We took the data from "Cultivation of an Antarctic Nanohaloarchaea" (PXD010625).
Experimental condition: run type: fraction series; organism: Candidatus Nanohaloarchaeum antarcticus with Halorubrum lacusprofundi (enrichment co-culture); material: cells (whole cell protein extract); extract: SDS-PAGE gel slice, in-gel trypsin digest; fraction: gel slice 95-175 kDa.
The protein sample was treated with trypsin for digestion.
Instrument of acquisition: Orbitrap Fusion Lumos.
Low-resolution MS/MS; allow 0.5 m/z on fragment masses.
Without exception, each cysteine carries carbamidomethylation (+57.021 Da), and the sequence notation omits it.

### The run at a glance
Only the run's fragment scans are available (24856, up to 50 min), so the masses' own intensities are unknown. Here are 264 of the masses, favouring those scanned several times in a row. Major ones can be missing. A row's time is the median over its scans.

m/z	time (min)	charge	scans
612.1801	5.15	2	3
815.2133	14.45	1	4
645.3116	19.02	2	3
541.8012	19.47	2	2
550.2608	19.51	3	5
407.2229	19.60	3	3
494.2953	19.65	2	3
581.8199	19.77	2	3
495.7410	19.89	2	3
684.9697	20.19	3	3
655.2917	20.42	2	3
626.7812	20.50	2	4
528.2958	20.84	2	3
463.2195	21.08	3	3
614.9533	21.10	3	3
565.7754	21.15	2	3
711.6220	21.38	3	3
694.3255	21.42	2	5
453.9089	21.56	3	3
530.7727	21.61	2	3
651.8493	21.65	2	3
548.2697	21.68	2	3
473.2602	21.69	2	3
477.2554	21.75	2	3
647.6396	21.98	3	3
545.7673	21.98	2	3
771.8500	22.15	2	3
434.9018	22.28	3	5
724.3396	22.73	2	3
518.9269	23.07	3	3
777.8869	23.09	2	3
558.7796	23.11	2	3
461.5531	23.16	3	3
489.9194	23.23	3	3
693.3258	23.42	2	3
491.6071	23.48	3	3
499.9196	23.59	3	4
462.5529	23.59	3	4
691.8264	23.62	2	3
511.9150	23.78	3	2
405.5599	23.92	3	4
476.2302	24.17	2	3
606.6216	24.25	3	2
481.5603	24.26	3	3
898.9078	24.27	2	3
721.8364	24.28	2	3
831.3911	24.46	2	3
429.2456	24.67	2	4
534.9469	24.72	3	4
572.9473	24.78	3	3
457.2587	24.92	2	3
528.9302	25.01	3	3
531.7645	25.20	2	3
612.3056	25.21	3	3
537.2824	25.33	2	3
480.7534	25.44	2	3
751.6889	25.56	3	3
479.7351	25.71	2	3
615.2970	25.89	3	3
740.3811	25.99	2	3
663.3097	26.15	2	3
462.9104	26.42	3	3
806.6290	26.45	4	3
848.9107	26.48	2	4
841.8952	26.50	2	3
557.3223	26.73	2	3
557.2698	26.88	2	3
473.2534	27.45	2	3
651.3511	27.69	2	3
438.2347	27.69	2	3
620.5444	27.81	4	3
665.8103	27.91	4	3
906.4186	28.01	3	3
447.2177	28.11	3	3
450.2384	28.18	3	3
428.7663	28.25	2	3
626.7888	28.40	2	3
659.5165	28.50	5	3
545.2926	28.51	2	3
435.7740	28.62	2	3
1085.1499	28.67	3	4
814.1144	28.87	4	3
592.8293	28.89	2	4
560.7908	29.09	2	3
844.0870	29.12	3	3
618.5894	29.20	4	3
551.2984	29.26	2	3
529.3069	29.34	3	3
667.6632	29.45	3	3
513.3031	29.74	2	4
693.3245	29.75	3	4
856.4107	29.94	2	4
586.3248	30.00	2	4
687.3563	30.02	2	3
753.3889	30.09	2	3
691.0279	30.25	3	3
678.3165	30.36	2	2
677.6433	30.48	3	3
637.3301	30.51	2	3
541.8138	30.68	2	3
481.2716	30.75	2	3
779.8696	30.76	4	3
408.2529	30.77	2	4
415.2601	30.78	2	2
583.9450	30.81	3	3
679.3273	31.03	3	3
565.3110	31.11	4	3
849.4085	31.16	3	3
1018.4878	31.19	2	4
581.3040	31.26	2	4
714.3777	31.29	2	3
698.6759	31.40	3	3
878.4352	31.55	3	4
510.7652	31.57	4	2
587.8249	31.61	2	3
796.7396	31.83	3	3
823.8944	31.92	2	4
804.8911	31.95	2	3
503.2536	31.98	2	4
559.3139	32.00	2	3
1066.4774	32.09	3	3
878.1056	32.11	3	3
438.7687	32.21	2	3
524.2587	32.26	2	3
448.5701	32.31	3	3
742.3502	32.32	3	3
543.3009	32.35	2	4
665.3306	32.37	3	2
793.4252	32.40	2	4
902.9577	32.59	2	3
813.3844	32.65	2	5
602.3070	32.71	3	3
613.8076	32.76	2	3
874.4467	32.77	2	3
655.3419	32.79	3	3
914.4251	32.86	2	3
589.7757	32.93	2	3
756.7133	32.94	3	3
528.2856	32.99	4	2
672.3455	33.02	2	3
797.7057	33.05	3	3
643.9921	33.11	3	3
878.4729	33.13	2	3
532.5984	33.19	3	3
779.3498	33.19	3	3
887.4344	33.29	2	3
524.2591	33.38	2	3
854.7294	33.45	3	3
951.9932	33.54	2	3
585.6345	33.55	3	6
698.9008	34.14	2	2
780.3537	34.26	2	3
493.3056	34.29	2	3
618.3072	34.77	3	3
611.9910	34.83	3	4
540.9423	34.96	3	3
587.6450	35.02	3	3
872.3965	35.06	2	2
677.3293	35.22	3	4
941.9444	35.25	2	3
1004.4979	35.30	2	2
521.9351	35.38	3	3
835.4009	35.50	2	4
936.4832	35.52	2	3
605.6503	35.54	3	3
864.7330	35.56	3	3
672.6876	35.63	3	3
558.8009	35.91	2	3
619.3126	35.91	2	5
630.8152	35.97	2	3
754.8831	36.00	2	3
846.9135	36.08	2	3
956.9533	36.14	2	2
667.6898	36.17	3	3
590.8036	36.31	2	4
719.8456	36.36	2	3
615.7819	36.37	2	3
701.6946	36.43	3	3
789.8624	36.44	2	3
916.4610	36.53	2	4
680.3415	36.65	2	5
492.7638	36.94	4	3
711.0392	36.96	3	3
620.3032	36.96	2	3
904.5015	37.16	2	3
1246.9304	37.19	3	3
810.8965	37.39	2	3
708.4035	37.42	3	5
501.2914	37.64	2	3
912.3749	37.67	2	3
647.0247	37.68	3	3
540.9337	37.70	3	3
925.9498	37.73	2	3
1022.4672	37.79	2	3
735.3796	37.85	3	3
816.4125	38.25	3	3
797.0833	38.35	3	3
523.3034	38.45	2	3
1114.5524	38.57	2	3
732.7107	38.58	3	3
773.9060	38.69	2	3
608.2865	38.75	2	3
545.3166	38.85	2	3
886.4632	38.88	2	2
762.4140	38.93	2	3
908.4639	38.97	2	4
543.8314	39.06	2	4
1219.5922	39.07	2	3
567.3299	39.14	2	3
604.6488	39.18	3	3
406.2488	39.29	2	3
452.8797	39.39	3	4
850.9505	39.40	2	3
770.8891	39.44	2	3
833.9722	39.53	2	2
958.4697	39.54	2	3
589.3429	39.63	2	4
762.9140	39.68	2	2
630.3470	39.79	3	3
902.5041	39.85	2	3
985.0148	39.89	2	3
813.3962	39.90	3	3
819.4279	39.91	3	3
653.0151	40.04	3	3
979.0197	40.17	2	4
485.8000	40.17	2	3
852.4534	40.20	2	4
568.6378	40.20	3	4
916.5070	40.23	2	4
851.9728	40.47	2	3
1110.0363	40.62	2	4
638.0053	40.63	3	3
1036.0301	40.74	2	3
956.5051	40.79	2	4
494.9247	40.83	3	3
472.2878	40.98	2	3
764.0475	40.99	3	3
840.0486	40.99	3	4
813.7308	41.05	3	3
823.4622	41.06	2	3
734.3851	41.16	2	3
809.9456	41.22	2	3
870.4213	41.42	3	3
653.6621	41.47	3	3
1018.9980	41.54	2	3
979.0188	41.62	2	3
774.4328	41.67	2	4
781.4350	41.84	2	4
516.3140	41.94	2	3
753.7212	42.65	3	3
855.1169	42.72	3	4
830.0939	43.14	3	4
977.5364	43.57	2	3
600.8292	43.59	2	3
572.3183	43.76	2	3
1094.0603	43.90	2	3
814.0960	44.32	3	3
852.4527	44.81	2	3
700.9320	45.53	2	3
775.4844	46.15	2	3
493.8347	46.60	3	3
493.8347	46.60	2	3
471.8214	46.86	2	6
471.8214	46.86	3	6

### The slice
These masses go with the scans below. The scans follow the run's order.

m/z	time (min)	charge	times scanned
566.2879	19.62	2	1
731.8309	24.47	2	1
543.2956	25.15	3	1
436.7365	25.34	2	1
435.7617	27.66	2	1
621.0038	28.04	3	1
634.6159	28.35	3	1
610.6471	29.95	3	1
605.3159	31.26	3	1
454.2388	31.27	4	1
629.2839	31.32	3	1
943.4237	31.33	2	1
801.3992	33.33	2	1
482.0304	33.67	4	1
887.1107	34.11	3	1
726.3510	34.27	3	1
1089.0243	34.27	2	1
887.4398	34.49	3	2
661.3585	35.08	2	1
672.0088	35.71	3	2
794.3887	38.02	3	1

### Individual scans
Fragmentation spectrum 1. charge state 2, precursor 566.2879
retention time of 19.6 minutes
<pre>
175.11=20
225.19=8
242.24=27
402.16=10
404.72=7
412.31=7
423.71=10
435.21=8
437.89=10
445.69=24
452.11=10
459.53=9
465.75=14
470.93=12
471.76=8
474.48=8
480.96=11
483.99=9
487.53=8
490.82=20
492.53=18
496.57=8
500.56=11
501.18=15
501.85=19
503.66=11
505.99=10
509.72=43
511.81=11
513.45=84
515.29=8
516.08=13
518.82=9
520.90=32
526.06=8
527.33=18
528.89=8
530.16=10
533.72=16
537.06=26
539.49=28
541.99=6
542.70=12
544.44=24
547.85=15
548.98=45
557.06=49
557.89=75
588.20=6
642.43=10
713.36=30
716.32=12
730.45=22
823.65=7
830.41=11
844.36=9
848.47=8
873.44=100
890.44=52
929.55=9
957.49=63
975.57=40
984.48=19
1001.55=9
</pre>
Fragment matches:
* 175.11 = y1
* 544.44 = y4
* 730.45 = y6
* 890.44 = y7
* 509.72 = y8 2+
* 242.24 = b2
* 402.16 = b3
* 588.20 = b5
* 957.49 = b8
* 412.31 = y3-H2O
* 527.33 = y4-NH3
* 713.36 = y6-NH3
* 873.44 = y7-NH3
* 225.19 = b2-NH3
* 929.55 = a8
* 557.06 = parent-H2O 2+
Peptide call: LQCGENVRR - 90%

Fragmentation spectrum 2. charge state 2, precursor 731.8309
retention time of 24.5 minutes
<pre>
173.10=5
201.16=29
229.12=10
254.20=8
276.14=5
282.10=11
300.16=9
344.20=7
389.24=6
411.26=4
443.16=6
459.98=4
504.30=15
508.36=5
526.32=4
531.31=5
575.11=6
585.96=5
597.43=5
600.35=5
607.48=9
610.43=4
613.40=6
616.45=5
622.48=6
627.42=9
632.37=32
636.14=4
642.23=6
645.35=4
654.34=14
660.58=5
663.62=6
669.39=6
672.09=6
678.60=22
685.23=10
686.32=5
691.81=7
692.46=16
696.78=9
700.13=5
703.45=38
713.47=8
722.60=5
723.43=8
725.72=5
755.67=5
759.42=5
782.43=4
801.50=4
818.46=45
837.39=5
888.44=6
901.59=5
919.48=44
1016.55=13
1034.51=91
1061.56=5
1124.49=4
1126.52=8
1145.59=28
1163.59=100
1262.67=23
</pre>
Fragment matches:
* 276.14 = y2
* 389.24 = y3
* 504.30 = y4
* 632.37 = y6
* 703.45 = y7
* 818.46 = y8
* 919.48 = y9
* 1034.51 = y10
* 1163.59 = y11
* 1262.67 = y12
* 201.16 = b2
* 300.16 = b3
* 645.35 = b6
* 888.44 = b9
* 801.50 = y8-NH3
* 1016.55 = y10-H2O
* 1145.59 = y11-H2O
* 282.10 = b3-H2O
* 411.26 = b4-H2O
* 526.32 = b5-H2O
* 627.42 = b6-H2O
* 173.10 = a2
Peptide call: EAVEDTDAGADIEK - 99%

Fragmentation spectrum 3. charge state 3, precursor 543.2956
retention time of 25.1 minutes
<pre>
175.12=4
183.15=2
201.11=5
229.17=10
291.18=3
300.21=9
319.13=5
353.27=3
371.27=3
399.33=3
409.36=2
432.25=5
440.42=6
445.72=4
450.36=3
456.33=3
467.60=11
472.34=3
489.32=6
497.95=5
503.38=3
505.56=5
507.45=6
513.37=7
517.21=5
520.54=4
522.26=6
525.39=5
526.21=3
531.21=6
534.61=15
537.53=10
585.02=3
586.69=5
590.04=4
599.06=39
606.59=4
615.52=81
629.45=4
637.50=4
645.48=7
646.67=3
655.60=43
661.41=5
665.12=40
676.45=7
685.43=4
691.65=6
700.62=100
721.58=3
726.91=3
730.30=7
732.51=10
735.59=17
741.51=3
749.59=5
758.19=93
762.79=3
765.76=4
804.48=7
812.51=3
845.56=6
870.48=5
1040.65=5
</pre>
Fragment matches:
* 175.12 = y1
* 432.25 = y3
* 489.32 = y4
* 645.48 = y6
* 615.52 = y11 2+
* 665.12 = y12 2+
* 700.62 = y13 2+
* 467.60 = y13 3+
* 758.19 = y14 2+
* 229.17 = b2
* 300.21 = b3
* 399.33 = b4
* 456.33 = b5
* 870.48 = b8
* 1040.65 = b10
* 599.06 = b12 2+
* 537.53 = parent-H2O 3+
* 646.67 = y6 M+1
Peptide call: LDAVGERELGVGKER - 99%

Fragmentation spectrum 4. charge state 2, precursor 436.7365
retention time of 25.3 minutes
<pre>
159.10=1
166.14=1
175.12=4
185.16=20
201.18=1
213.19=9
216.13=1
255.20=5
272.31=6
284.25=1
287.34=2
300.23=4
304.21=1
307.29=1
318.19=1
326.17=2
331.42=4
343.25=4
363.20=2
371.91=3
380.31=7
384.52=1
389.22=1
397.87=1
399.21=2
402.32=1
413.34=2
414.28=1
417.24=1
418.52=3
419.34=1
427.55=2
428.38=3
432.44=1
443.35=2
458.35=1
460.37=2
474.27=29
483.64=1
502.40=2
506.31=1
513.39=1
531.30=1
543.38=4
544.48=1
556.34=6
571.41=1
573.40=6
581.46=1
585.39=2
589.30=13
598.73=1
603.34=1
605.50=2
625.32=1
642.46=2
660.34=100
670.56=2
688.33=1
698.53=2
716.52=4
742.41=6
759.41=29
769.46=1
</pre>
Fragment matches:
* 175.12 = y1
* 272.31 = y2
* 343.25 = y3
* 474.27 = y4
* 589.30 = y5
* 660.34 = y6
* 759.41 = y7
* 380.31 = y7 2+
* 213.19 = b2
* 698.53 = b7
* 255.20 = y2-NH3
* 742.41 = y7-NH3
* 185.16 = a2
* 573.40 = a6
Peptide call: IVADMAPR - 99%

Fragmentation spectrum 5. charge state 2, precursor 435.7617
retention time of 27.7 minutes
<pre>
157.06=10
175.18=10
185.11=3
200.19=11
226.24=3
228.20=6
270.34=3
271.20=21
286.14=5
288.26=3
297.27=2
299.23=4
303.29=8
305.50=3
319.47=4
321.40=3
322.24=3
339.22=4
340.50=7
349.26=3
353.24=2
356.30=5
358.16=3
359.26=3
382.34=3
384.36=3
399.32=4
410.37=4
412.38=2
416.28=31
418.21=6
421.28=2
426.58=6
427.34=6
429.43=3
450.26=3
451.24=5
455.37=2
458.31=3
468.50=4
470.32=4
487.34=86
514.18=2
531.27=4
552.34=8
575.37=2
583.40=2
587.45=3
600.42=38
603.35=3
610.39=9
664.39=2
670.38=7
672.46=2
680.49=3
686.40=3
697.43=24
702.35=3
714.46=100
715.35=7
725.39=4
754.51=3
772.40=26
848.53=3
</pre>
Fragment matches:
* 175.18 = y1
* 303.29 = y2
* 416.28 = y3
* 487.34 = y4
* 600.42 = y5
* 714.46 = y6
* 157.06 = b2
* 271.20 = b3
* 384.36 = b4
* 455.37 = b5
* 286.14 = y2-NH3
* 399.32 = y3-NH3
* 470.32 = y4-NH3
* 583.40 = y5-NH3
* 697.43 = y6-NH3
* 356.30 = a4
* 715.35 = y6 M+1
Peptide call: GVNLALQR - 99%

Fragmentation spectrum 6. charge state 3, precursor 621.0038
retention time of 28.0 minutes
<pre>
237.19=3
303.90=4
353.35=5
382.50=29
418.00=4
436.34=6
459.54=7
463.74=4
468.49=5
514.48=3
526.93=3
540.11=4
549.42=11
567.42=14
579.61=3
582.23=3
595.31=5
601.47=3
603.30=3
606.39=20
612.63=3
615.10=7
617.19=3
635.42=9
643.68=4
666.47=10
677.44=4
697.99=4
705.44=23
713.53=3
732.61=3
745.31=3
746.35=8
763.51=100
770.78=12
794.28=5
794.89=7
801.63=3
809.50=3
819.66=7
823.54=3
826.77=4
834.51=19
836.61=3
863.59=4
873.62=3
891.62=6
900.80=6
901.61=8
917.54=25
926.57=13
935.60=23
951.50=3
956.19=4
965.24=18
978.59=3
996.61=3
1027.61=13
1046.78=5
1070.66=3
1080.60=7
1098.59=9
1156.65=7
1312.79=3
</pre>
Fragment matches: no assignments
Peptide call: no confident match

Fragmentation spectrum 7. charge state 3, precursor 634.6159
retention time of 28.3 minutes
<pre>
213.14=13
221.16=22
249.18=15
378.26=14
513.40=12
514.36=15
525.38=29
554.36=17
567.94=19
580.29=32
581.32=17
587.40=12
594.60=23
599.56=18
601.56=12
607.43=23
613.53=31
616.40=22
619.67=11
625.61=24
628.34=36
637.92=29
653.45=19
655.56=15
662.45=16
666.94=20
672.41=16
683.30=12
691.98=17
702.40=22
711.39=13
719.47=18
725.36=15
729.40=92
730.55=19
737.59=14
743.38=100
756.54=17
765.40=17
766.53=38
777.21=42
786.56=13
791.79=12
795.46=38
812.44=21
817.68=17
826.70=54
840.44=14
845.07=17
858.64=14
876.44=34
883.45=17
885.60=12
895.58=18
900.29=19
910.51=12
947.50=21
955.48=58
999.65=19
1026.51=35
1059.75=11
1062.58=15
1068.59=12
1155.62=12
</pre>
Fragment matches:
* 378.26 = y4
* 525.38 = y5
* 672.41 = y6
* 729.40 = y7
* 876.44 = y8
* 947.50 = y9
* 1062.58 = y10
* 580.29 = y11 2+
* 637.92 = y12 2+
* 628.34 = b5
* 743.38 = b6
* 840.44 = b7
* 955.48 = b8
* 1026.51 = b9
* 587.40 = b10 2+
* 711.39 = y7-H2O
* 725.36 = b6-H2O
* 812.44 = a7
* 730.55 = y7 M+1
Peptide call: IRDENDPDAM(+15.99)GFFGSSK - 99%

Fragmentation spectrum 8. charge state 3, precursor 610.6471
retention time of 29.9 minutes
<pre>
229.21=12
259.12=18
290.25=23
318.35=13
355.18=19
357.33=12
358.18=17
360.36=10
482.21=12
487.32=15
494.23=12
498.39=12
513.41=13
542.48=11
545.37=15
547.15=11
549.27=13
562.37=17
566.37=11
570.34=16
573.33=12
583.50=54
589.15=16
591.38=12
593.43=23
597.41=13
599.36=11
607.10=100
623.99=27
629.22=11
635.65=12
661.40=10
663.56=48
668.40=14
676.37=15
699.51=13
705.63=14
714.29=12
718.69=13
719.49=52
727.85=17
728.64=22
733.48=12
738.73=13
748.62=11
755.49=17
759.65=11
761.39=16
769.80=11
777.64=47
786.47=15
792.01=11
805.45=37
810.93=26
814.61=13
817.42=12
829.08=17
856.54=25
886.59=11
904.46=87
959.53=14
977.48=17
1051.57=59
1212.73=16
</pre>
Fragment matches:
* 494.23 = y4
* 719.49 = y6
* 360.36 = y6 2+
* 856.54 = y7
* 1212.73 = y10
* 607.10 = y10 2+
* 663.56 = y11 2+
* 727.85 = y12 2+
* 777.64 = y13 2+
* 259.12 = b2-H2O
* 358.18 = b3-H2O or b6 2+
Peptide call: EM(+15.99)VELPMKHPQIFSK - 98%

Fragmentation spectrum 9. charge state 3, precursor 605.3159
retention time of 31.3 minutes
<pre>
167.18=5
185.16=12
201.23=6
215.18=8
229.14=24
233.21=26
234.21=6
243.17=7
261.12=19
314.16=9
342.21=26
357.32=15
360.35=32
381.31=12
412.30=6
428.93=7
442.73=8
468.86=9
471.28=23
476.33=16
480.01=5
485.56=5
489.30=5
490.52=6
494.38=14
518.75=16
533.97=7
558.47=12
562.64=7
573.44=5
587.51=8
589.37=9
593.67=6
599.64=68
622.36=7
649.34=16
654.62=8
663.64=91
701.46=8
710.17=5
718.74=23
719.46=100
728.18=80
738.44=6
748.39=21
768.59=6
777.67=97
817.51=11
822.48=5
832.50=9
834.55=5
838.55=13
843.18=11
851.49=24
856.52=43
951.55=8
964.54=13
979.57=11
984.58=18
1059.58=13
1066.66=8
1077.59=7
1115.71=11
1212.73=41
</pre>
Against scan 8, this peptide measures about 15.99 Da lighter. Recurring here: scan 8's y4, y6, y7, y10, y11 2+, y12 2+ and y13 2+.
Fragment matches:
* 381.31 = y3
* 494.38 = y4
* 622.36 = y5
* 719.46 = y6
* 856.52 = y7
* 428.93 = y7 2+
* 984.58 = y8
* 1115.71 = y9
* 558.47 = y9 2+
* 1212.73 = y10
* 663.64 = y11 2+
* 442.73 = y11 3+
* 728.18 = y12 2+
* 777.67 = y13 2+
* 518.75 = y13 3+
* 843.18 = y14 2+
* 261.12 = b2
* 489.30 = b4
* 476.33 = y4-H2O
* 701.46 = y6-H2O
* 838.55 = y7-H2O
* 654.62 = y11-H2O 2+
* 768.59 = y13-H2O 2+
* 243.17 = b2-H2O
* 342.21 = b3-H2O
* 1077.59 = b9-H2O
* 233.21 = a2
* 360.35 = b3 or y6 2+
* 599.64 = parent-H2O 3+
Peptide call: EMVELPMKHPQIFSK - 99%

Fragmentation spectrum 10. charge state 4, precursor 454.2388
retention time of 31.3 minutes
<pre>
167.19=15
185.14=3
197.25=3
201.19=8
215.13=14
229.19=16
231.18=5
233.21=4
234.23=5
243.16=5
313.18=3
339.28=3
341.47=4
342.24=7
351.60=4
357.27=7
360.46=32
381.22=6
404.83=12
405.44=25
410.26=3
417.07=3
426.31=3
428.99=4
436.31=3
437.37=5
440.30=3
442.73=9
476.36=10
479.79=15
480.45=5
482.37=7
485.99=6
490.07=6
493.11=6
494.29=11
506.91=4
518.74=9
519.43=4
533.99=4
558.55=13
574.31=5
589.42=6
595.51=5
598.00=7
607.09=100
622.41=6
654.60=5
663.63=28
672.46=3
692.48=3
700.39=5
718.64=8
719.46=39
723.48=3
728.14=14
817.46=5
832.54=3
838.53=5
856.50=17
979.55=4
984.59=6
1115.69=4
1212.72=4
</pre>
The same neutral mass as scan 9, at another charge and at about the same time. The peaks in common include scan 9's y8, y9, y9 2+, y10, y11 2+, y11 3+, y12 2+ and y13 3+.
Fragment matches:
* 234.23 = y2
* 381.22 = y3
* 494.29 = y4
* 622.41 = y5
* 719.46 = y6
* 360.46 = y6 2+
* 856.50 = y7
* 428.99 = y7 2+
* 984.59 = y8
* 1115.69 = y9
* 558.55 = y9 2+
* 1212.72 = y10
* 607.09 = y10 2+
* 663.63 = y11 2+
* 442.73 = y11 3+
* 728.14 = y12 2+
* 518.74 = y13 3+
* 479.79 = b8 2+
* 476.36 = y4-H2O
* 838.53 = y7-H2O
* 243.16 = b2-H2O
* 342.24 = b3-H2O
* 233.21 = a2
* 574.31 = a5
Peptide call: EMVELPMKHPQIFSK - 99%

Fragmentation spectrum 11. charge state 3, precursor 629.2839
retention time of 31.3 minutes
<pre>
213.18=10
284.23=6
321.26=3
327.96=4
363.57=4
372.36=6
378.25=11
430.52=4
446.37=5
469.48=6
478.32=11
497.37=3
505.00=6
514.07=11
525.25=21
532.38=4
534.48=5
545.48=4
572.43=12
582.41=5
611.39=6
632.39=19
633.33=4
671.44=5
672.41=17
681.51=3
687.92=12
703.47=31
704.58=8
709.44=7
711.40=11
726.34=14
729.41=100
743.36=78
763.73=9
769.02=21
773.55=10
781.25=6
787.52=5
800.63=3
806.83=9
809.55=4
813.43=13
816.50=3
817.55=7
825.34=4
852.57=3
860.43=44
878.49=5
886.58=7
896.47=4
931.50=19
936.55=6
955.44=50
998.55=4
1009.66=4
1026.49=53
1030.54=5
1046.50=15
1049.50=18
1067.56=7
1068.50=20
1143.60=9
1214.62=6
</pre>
Against scan 7, the neutral mass is about 16.00 Da lighter. Shared peaks include that scan's b6, b8, b9, y4, y5, y6 and y7. Shifted by that mass, divided by the ion's charge: that scan's y8 to 860.43, y9 to 931.50, y10 to 1046.50, y11 2+ to 572.43.
Fragment matches:
* 321.26 = y3
* 378.25 = y4
* 525.25 = y5
* 672.41 = y6
* 729.41 = y7
* 860.43 = y8
* 931.50 = y9
* 1046.50 = y10
* 1143.60 = y11
* 572.43 = y11 2+
* 743.36 = b6
* 372.36 = b6 2+
* 955.44 = b8
* 478.32 = b8 2+
* 1026.49 = b9
* 514.07 = b9 2+
* 1214.62 = b11
* 681.51 = b12 2+
* 711.40 = y7-H2O
* 497.37 = b4-NH3
* 611.39 = b5-NH3
* 726.34 = b6-NH3
Peptide call: IRDENDPDAMGFFGSSK - 99%

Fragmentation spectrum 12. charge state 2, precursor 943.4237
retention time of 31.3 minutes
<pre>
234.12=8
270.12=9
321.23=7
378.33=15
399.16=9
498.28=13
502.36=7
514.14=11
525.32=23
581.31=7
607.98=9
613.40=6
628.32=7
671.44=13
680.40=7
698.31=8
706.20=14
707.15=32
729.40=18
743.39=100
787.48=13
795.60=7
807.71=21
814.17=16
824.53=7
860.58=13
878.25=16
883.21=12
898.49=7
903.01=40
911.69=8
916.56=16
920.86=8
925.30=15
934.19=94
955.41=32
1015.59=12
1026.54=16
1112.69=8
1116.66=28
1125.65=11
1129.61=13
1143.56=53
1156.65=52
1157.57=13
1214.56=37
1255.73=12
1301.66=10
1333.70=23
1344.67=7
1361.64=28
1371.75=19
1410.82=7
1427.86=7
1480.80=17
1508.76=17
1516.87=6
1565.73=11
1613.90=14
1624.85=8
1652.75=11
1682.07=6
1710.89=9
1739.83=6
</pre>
Same neutral mass as scan 11, at another charge and at about the same time. The peaks in common include that scan's b9, b11, y3, y4, y5, y7, y8 and y11.
Fragment matches:
* 234.12 = y2
* 321.23 = y3
* 378.33 = y4
* 525.32 = y5
* 729.40 = y7
* 860.58 = y8
* 1143.56 = y11
* 270.12 = b2
* 628.32 = b5
* 743.39 = b6
* 955.41 = b8
* 1026.54 = b9
* 1157.57 = b10
* 1214.56 = b11
* 607.98 = b11 2+
* 1361.64 = b12
* 1508.76 = b13
* 1565.73 = b14
* 1652.75 = b15
* 1739.83 = b16
* 1125.65 = y11-H2O
* 1344.67 = b12-NH3
* 1624.85 = a15
* 934.19 = parent-H2O 2+
Peptide call: IRDENDPDAMGFFGSSK - 99%

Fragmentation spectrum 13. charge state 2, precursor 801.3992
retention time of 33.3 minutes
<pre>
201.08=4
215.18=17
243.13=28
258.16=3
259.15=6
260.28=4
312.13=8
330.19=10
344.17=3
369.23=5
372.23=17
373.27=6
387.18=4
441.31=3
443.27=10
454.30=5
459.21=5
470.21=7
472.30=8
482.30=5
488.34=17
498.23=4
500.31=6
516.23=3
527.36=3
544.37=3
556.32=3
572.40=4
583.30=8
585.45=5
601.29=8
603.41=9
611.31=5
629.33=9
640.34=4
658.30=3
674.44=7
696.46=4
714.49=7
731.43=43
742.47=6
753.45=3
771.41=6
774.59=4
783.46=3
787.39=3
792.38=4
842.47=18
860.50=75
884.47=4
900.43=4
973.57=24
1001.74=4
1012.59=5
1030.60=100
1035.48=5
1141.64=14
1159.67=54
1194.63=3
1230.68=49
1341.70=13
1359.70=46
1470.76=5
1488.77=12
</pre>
Fragment matches:
* 260.28 = y2
* 488.34 = y4
* 603.41 = y5
* 674.44 = y6
* 731.43 = y7
* 860.50 = y8
* 973.57 = y9
* 1030.60 = y10
* 1159.67 = y11
* 1230.68 = y12
* 1359.70 = y13
* 1488.77 = y14
* 243.13 = b2
* 372.23 = b3
* 443.27 = b4
* 572.40 = b5
* 629.33 = b6
* 742.47 = b7
* 585.45 = y5-H2O
* 842.47 = y8-H2O
* 1012.59 = y10-H2O
* 1141.64 = y11-H2O
* 1341.70 = y13-H2O
* 1470.76 = y14-H2O
* 611.31 = b6-H2O
* 215.18 = a2
* 344.17 = a3
* 544.37 = a5
* 601.29 = a6
Peptide call: IEEAEGIEGADDLLK - 99%

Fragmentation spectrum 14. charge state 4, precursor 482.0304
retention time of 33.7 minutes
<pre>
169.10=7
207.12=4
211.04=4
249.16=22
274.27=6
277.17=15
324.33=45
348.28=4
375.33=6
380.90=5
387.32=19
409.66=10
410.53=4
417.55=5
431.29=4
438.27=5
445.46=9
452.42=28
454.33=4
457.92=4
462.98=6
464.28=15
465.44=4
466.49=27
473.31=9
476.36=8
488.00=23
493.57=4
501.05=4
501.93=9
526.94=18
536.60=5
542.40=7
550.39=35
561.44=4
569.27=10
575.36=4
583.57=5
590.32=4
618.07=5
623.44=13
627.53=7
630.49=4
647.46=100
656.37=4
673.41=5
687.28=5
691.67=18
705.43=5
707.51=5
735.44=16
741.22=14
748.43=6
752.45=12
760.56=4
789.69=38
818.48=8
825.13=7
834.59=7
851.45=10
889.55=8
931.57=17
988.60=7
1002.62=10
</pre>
Fragment matches:
* 274.27 = y2
* 387.32 = y3
* 550.39 = y4
* 647.46 = y5
* 324.33 = y5 2+
* 760.56 = y6
* 380.90 = y6 2+
* 988.60 = y8
* 627.53 = y10 2+
* 691.67 = y12 2+
* 741.22 = y13 2+
* 789.69 = y14 2+
* 825.13 = y15 2+
* 277.17 = b2
* 348.28 = b3
* 249.16 = a2
* 526.94 = b10 2+ or y14 3+
Peptide call: IYAPVGAHKDLLPYLVR - 99%

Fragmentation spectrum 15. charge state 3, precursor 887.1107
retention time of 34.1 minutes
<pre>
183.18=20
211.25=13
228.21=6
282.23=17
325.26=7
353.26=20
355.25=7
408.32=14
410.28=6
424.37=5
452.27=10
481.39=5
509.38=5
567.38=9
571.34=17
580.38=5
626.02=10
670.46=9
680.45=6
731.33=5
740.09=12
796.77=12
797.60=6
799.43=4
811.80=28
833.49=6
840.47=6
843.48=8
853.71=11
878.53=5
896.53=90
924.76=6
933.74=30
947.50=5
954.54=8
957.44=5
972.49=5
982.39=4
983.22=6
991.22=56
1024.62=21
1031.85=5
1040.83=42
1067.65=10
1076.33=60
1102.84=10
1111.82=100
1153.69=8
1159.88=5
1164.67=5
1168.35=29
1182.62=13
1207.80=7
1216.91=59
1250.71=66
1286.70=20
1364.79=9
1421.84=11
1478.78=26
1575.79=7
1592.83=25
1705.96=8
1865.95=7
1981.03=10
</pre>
Fragment matches:
* 408.32 = y4
* 571.34 = y5
* 670.46 = y6
* 799.43 = y7
* 896.53 = y8
* 1024.62 = y9
* 1153.69 = y10
* 1250.71 = y11
* 626.02 = y11 2+
* 1364.79 = y12
* 1421.84 = y13
* 1478.78 = y14
* 740.09 = y14 2+
* 1592.83 = y15
* 796.77 = y15 2+
* 1705.96 = y16
* 853.71 = y16 2+
* 1865.95 = y17
* 933.74 = y17 2+
* 1981.03 = y18
* 991.22 = y18 2+
* 1040.83 = y19 2+
* 1076.33 = y20 2+
* 1111.82 = y21 2+
* 1168.35 = y22 2+
* 1216.91 = y23 2+
* 811.80 = y23 3+
* 228.21 = b3
* 325.26 = b4
* 509.38 = b6
* 580.38 = b7
* 954.54 = b10
* 1067.65 = b11
* 878.53 = y8-H2O
* 1575.79 = y15-NH3
* 1102.84 = y21-H2O 2+
* 1207.80 = y23-H2O 2+
* 1164.67 = b12-NH3
* 410.28 = a5
* 481.39 = a6
Peptide call: GAVPLAAVDCLNGGNPEKPEVYGGFK - 99%

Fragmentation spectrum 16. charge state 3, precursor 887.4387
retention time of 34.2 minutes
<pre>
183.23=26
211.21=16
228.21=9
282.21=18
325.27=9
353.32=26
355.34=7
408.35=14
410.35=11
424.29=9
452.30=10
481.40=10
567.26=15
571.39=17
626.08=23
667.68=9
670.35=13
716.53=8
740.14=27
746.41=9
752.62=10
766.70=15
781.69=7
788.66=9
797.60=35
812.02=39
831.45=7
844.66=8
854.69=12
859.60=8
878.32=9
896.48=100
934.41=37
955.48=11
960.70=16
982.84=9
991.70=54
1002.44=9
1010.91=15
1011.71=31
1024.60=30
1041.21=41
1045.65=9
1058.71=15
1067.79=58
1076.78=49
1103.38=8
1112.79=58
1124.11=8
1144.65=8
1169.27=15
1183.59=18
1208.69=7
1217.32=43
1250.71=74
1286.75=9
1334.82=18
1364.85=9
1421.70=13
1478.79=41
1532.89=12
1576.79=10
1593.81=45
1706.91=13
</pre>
Compared with scan 15, the neutral mass is about 0.98 Da heavier. Shared peaks include that scan's y13, y14, y14 2+, y18 2+, y19 2+, y20 2+, y23 2+ and y23 3+.
Fragment matches:
* 408.35 = y4
* 571.39 = y5
* 670.35 = y6
* 896.48 = y8
* 1024.60 = y9
* 1250.71 = y11
* 626.08 = y11 2+
* 1364.85 = y12
* 1421.70 = y13
* 1478.79 = y14
* 740.14 = y14 2+
* 1593.81 = y15
* 797.60 = y15 2+
* 1706.91 = y16
* 934.41 = y17 2+
* 991.70 = y18 2+
* 1041.21 = y19 2+
* 1076.78 = y20 2+
* 1217.32 = y23 2+
* 812.02 = y23 3+
* 228.21 = b3
* 325.27 = b4
* 1045.65 = b21 2+
* 1576.79 = y15-NH3
* 788.66 = y15-H2O 2+
* 410.35 = a5
* 481.40 = a6
* 1067.79 = y20-H2O 2+ or b11
Peptide call: GAVPLAAVDCLN(+0.98)GGNPEKPEVYGGFK - 98%

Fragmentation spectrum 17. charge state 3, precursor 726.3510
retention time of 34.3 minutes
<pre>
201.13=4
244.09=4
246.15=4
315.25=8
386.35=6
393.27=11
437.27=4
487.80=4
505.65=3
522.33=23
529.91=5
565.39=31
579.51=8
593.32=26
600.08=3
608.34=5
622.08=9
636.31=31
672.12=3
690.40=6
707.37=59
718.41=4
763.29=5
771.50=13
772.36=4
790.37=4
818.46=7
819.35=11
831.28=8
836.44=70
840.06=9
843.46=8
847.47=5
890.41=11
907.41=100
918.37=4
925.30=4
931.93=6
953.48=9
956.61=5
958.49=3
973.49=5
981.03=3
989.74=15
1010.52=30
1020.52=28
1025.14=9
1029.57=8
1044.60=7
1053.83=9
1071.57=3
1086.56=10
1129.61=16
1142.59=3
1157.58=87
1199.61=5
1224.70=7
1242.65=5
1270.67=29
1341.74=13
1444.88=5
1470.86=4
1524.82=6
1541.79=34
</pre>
Fragment matches: no assignments
Peptide call: no confident match

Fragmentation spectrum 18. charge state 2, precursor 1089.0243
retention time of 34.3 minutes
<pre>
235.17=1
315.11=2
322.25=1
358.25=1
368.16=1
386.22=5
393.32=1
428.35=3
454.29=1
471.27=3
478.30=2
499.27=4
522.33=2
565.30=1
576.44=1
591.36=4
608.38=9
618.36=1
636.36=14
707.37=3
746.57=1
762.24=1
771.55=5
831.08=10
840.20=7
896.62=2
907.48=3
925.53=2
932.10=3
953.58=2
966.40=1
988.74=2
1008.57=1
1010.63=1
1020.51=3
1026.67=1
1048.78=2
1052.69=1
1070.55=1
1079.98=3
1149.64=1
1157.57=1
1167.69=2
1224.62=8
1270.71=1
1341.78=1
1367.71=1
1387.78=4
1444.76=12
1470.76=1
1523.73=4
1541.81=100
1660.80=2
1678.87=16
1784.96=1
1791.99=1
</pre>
Fragment matches: no assignments
Peptide call: no confident match

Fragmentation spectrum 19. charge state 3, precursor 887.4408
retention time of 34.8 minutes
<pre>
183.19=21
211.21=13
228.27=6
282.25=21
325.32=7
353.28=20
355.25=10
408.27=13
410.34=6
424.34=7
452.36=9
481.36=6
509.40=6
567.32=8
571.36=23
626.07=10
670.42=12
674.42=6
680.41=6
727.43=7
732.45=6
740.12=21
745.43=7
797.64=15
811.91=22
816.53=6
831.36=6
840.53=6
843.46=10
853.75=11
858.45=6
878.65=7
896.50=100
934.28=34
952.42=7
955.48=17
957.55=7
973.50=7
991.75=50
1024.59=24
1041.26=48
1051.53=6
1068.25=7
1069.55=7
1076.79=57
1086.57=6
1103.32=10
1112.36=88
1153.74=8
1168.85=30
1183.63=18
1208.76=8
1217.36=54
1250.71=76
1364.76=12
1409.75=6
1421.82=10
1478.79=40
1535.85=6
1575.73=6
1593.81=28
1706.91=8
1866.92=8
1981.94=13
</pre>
The same precursor as scan 16. Recurring here: that scan's y15 2+, y16, y17 2+, y18 2+, y19 2+, y20 2+, y23 2+ and y23 3+.
Fragment matches:
* 408.27 = y4
* 571.36 = y5
* 670.42 = y6
* 896.50 = y8
* 1024.59 = y9
* 1153.74 = y10
* 1250.71 = y11
* 626.07 = y11 2+
* 1364.76 = y12
* 1421.82 = y13
* 1478.79 = y14
* 740.12 = y14 2+
* 1593.81 = y15
* 797.64 = y15 2+
* 1706.91 = y16
* 853.75 = y16 2+
* 1866.92 = y17
* 934.28 = y17 2+
* 1981.94 = y18
* 991.75 = y18 2+
* 1041.26 = y19 2+
* 1076.79 = y20 2+
* 1112.36 = y21 2+
* 1168.85 = y22 2+
* 1217.36 = y23 2+
* 811.91 = y23 3+
* 228.27 = b3
* 325.32 = b4
* 509.40 = b6
* 1575.73 = y15-H2O
* 1103.32 = y21-H2O 2+
* 745.43 = b16-H2O 2+
* 410.34 = a5
* 481.36 = a6
Peptide call: GAVPLAAVDCLN(+0.98)GGNPEKPEVYGGFK - 98%

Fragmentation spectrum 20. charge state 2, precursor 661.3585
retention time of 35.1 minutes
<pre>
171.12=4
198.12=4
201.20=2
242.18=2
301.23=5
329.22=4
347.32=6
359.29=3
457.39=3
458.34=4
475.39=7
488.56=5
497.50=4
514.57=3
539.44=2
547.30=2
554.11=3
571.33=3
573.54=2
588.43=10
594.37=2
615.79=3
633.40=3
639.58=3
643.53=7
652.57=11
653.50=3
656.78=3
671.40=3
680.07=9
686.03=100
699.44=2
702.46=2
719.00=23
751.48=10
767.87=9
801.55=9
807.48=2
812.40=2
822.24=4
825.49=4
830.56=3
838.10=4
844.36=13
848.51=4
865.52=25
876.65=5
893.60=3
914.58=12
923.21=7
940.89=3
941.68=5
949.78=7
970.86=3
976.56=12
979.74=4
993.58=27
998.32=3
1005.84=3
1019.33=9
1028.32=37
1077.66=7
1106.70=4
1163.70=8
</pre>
Fragment matches:
* 347.32 = y3
* 475.39 = y4
* 588.43 = y5
* 751.48 = y6
* 865.52 = y7
* 993.58 = y8
* 1106.70 = y9
* 1163.70 = y10
* 571.33 = b6
* 242.18 = y2-H2O
* 458.34 = y4-NH3
* 848.51 = y7-NH3
* 976.56 = y8-NH3
* 198.12 = b3-H2O
* 301.23 = a4
* 652.57 = parent-H2O 2+
Peptide call: GTGLQNYLQSLK - 99%

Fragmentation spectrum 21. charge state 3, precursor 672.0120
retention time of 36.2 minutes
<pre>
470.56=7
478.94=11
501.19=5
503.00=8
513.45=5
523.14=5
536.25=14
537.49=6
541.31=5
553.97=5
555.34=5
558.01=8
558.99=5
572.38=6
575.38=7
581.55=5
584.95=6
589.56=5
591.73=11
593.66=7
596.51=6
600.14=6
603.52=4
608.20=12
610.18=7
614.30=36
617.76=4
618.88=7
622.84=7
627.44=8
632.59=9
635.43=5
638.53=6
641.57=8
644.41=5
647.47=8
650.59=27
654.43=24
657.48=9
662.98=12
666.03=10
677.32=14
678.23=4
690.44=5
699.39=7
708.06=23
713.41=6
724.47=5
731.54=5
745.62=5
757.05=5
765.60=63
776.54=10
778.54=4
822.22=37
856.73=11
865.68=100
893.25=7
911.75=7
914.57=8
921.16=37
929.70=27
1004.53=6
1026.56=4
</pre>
Fragment matches:
* 478.94 = y8 2+
* 536.25 = y9 2+
* 650.59 = y11 2+
* 708.06 = y12 2+
* 765.60 = y13 2+
* 822.22 = y14 2+
* 865.68 = y15 2+
* 929.70 = y16 2+
* 666.03 = parent-H2O 3+
Peptide call: GVQSLDDIDDIVRNEVAR - 99%

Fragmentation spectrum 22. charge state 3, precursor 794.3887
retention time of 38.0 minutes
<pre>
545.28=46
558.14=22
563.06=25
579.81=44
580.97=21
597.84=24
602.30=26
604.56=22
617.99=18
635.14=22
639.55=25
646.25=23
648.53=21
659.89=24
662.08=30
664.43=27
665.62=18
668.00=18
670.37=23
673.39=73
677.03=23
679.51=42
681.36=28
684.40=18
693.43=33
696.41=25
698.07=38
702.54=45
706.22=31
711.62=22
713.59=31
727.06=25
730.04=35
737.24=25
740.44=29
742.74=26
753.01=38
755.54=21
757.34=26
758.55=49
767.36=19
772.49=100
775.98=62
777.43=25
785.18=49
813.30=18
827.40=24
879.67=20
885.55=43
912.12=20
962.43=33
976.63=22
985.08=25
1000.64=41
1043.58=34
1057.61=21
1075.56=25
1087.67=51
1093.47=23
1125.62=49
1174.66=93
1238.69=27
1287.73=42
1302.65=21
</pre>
Fragment matches:
* 545.28 = y5
* 673.39 = y6
* 772.49 = y7
* 885.55 = y8
* 1000.64 = y9
* 1087.67 = y10
* 1174.66 = y11
* 1287.73 = y12
* 693.43 = b6
* 1093.47 = b10
* 962.43 = b9-H2O
* 1075.56 = b10-H2O
Peptide call: EVADDYDATLLSSDIVQAEVAR at M+1 - 99%

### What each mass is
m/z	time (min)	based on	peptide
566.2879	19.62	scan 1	LQCGENVRR
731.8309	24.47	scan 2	EAVEDTDAGADIEK
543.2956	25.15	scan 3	LDAVGERELGVGKER
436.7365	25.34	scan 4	IVADMAPR
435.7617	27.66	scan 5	GVNLALQR
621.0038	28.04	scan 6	unassigned
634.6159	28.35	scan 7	IRDENDPDAM(+15.99)GFFGSSK
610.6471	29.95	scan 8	EM(+15.99)VELPMKHPQIFSK
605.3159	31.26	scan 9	EMVELPMKHPQIFSK
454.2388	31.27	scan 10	EMVELPMKHPQIFSK
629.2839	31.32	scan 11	IRDENDPDAMGFFGSSK
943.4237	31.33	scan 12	IRDENDPDAMGFFGSSK
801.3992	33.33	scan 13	IEEAEGIEGADDLLK
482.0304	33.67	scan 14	IYAPVGAHKDLLPYLVR
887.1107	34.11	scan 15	GAVPLAAVDCLNGGNPEKPEVYGGFK
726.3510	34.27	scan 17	unassigned
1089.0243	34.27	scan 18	unassigned
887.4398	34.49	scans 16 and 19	GAVPLAAVDCLN(+0.98)GGNPEKPEVYGGFK
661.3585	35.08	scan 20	GTGLQNYLQSLK
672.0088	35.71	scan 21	GVQSLDDIDDIVRNEVAR
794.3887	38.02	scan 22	EVADDYDATLLSSDIVQAEVAR at M+1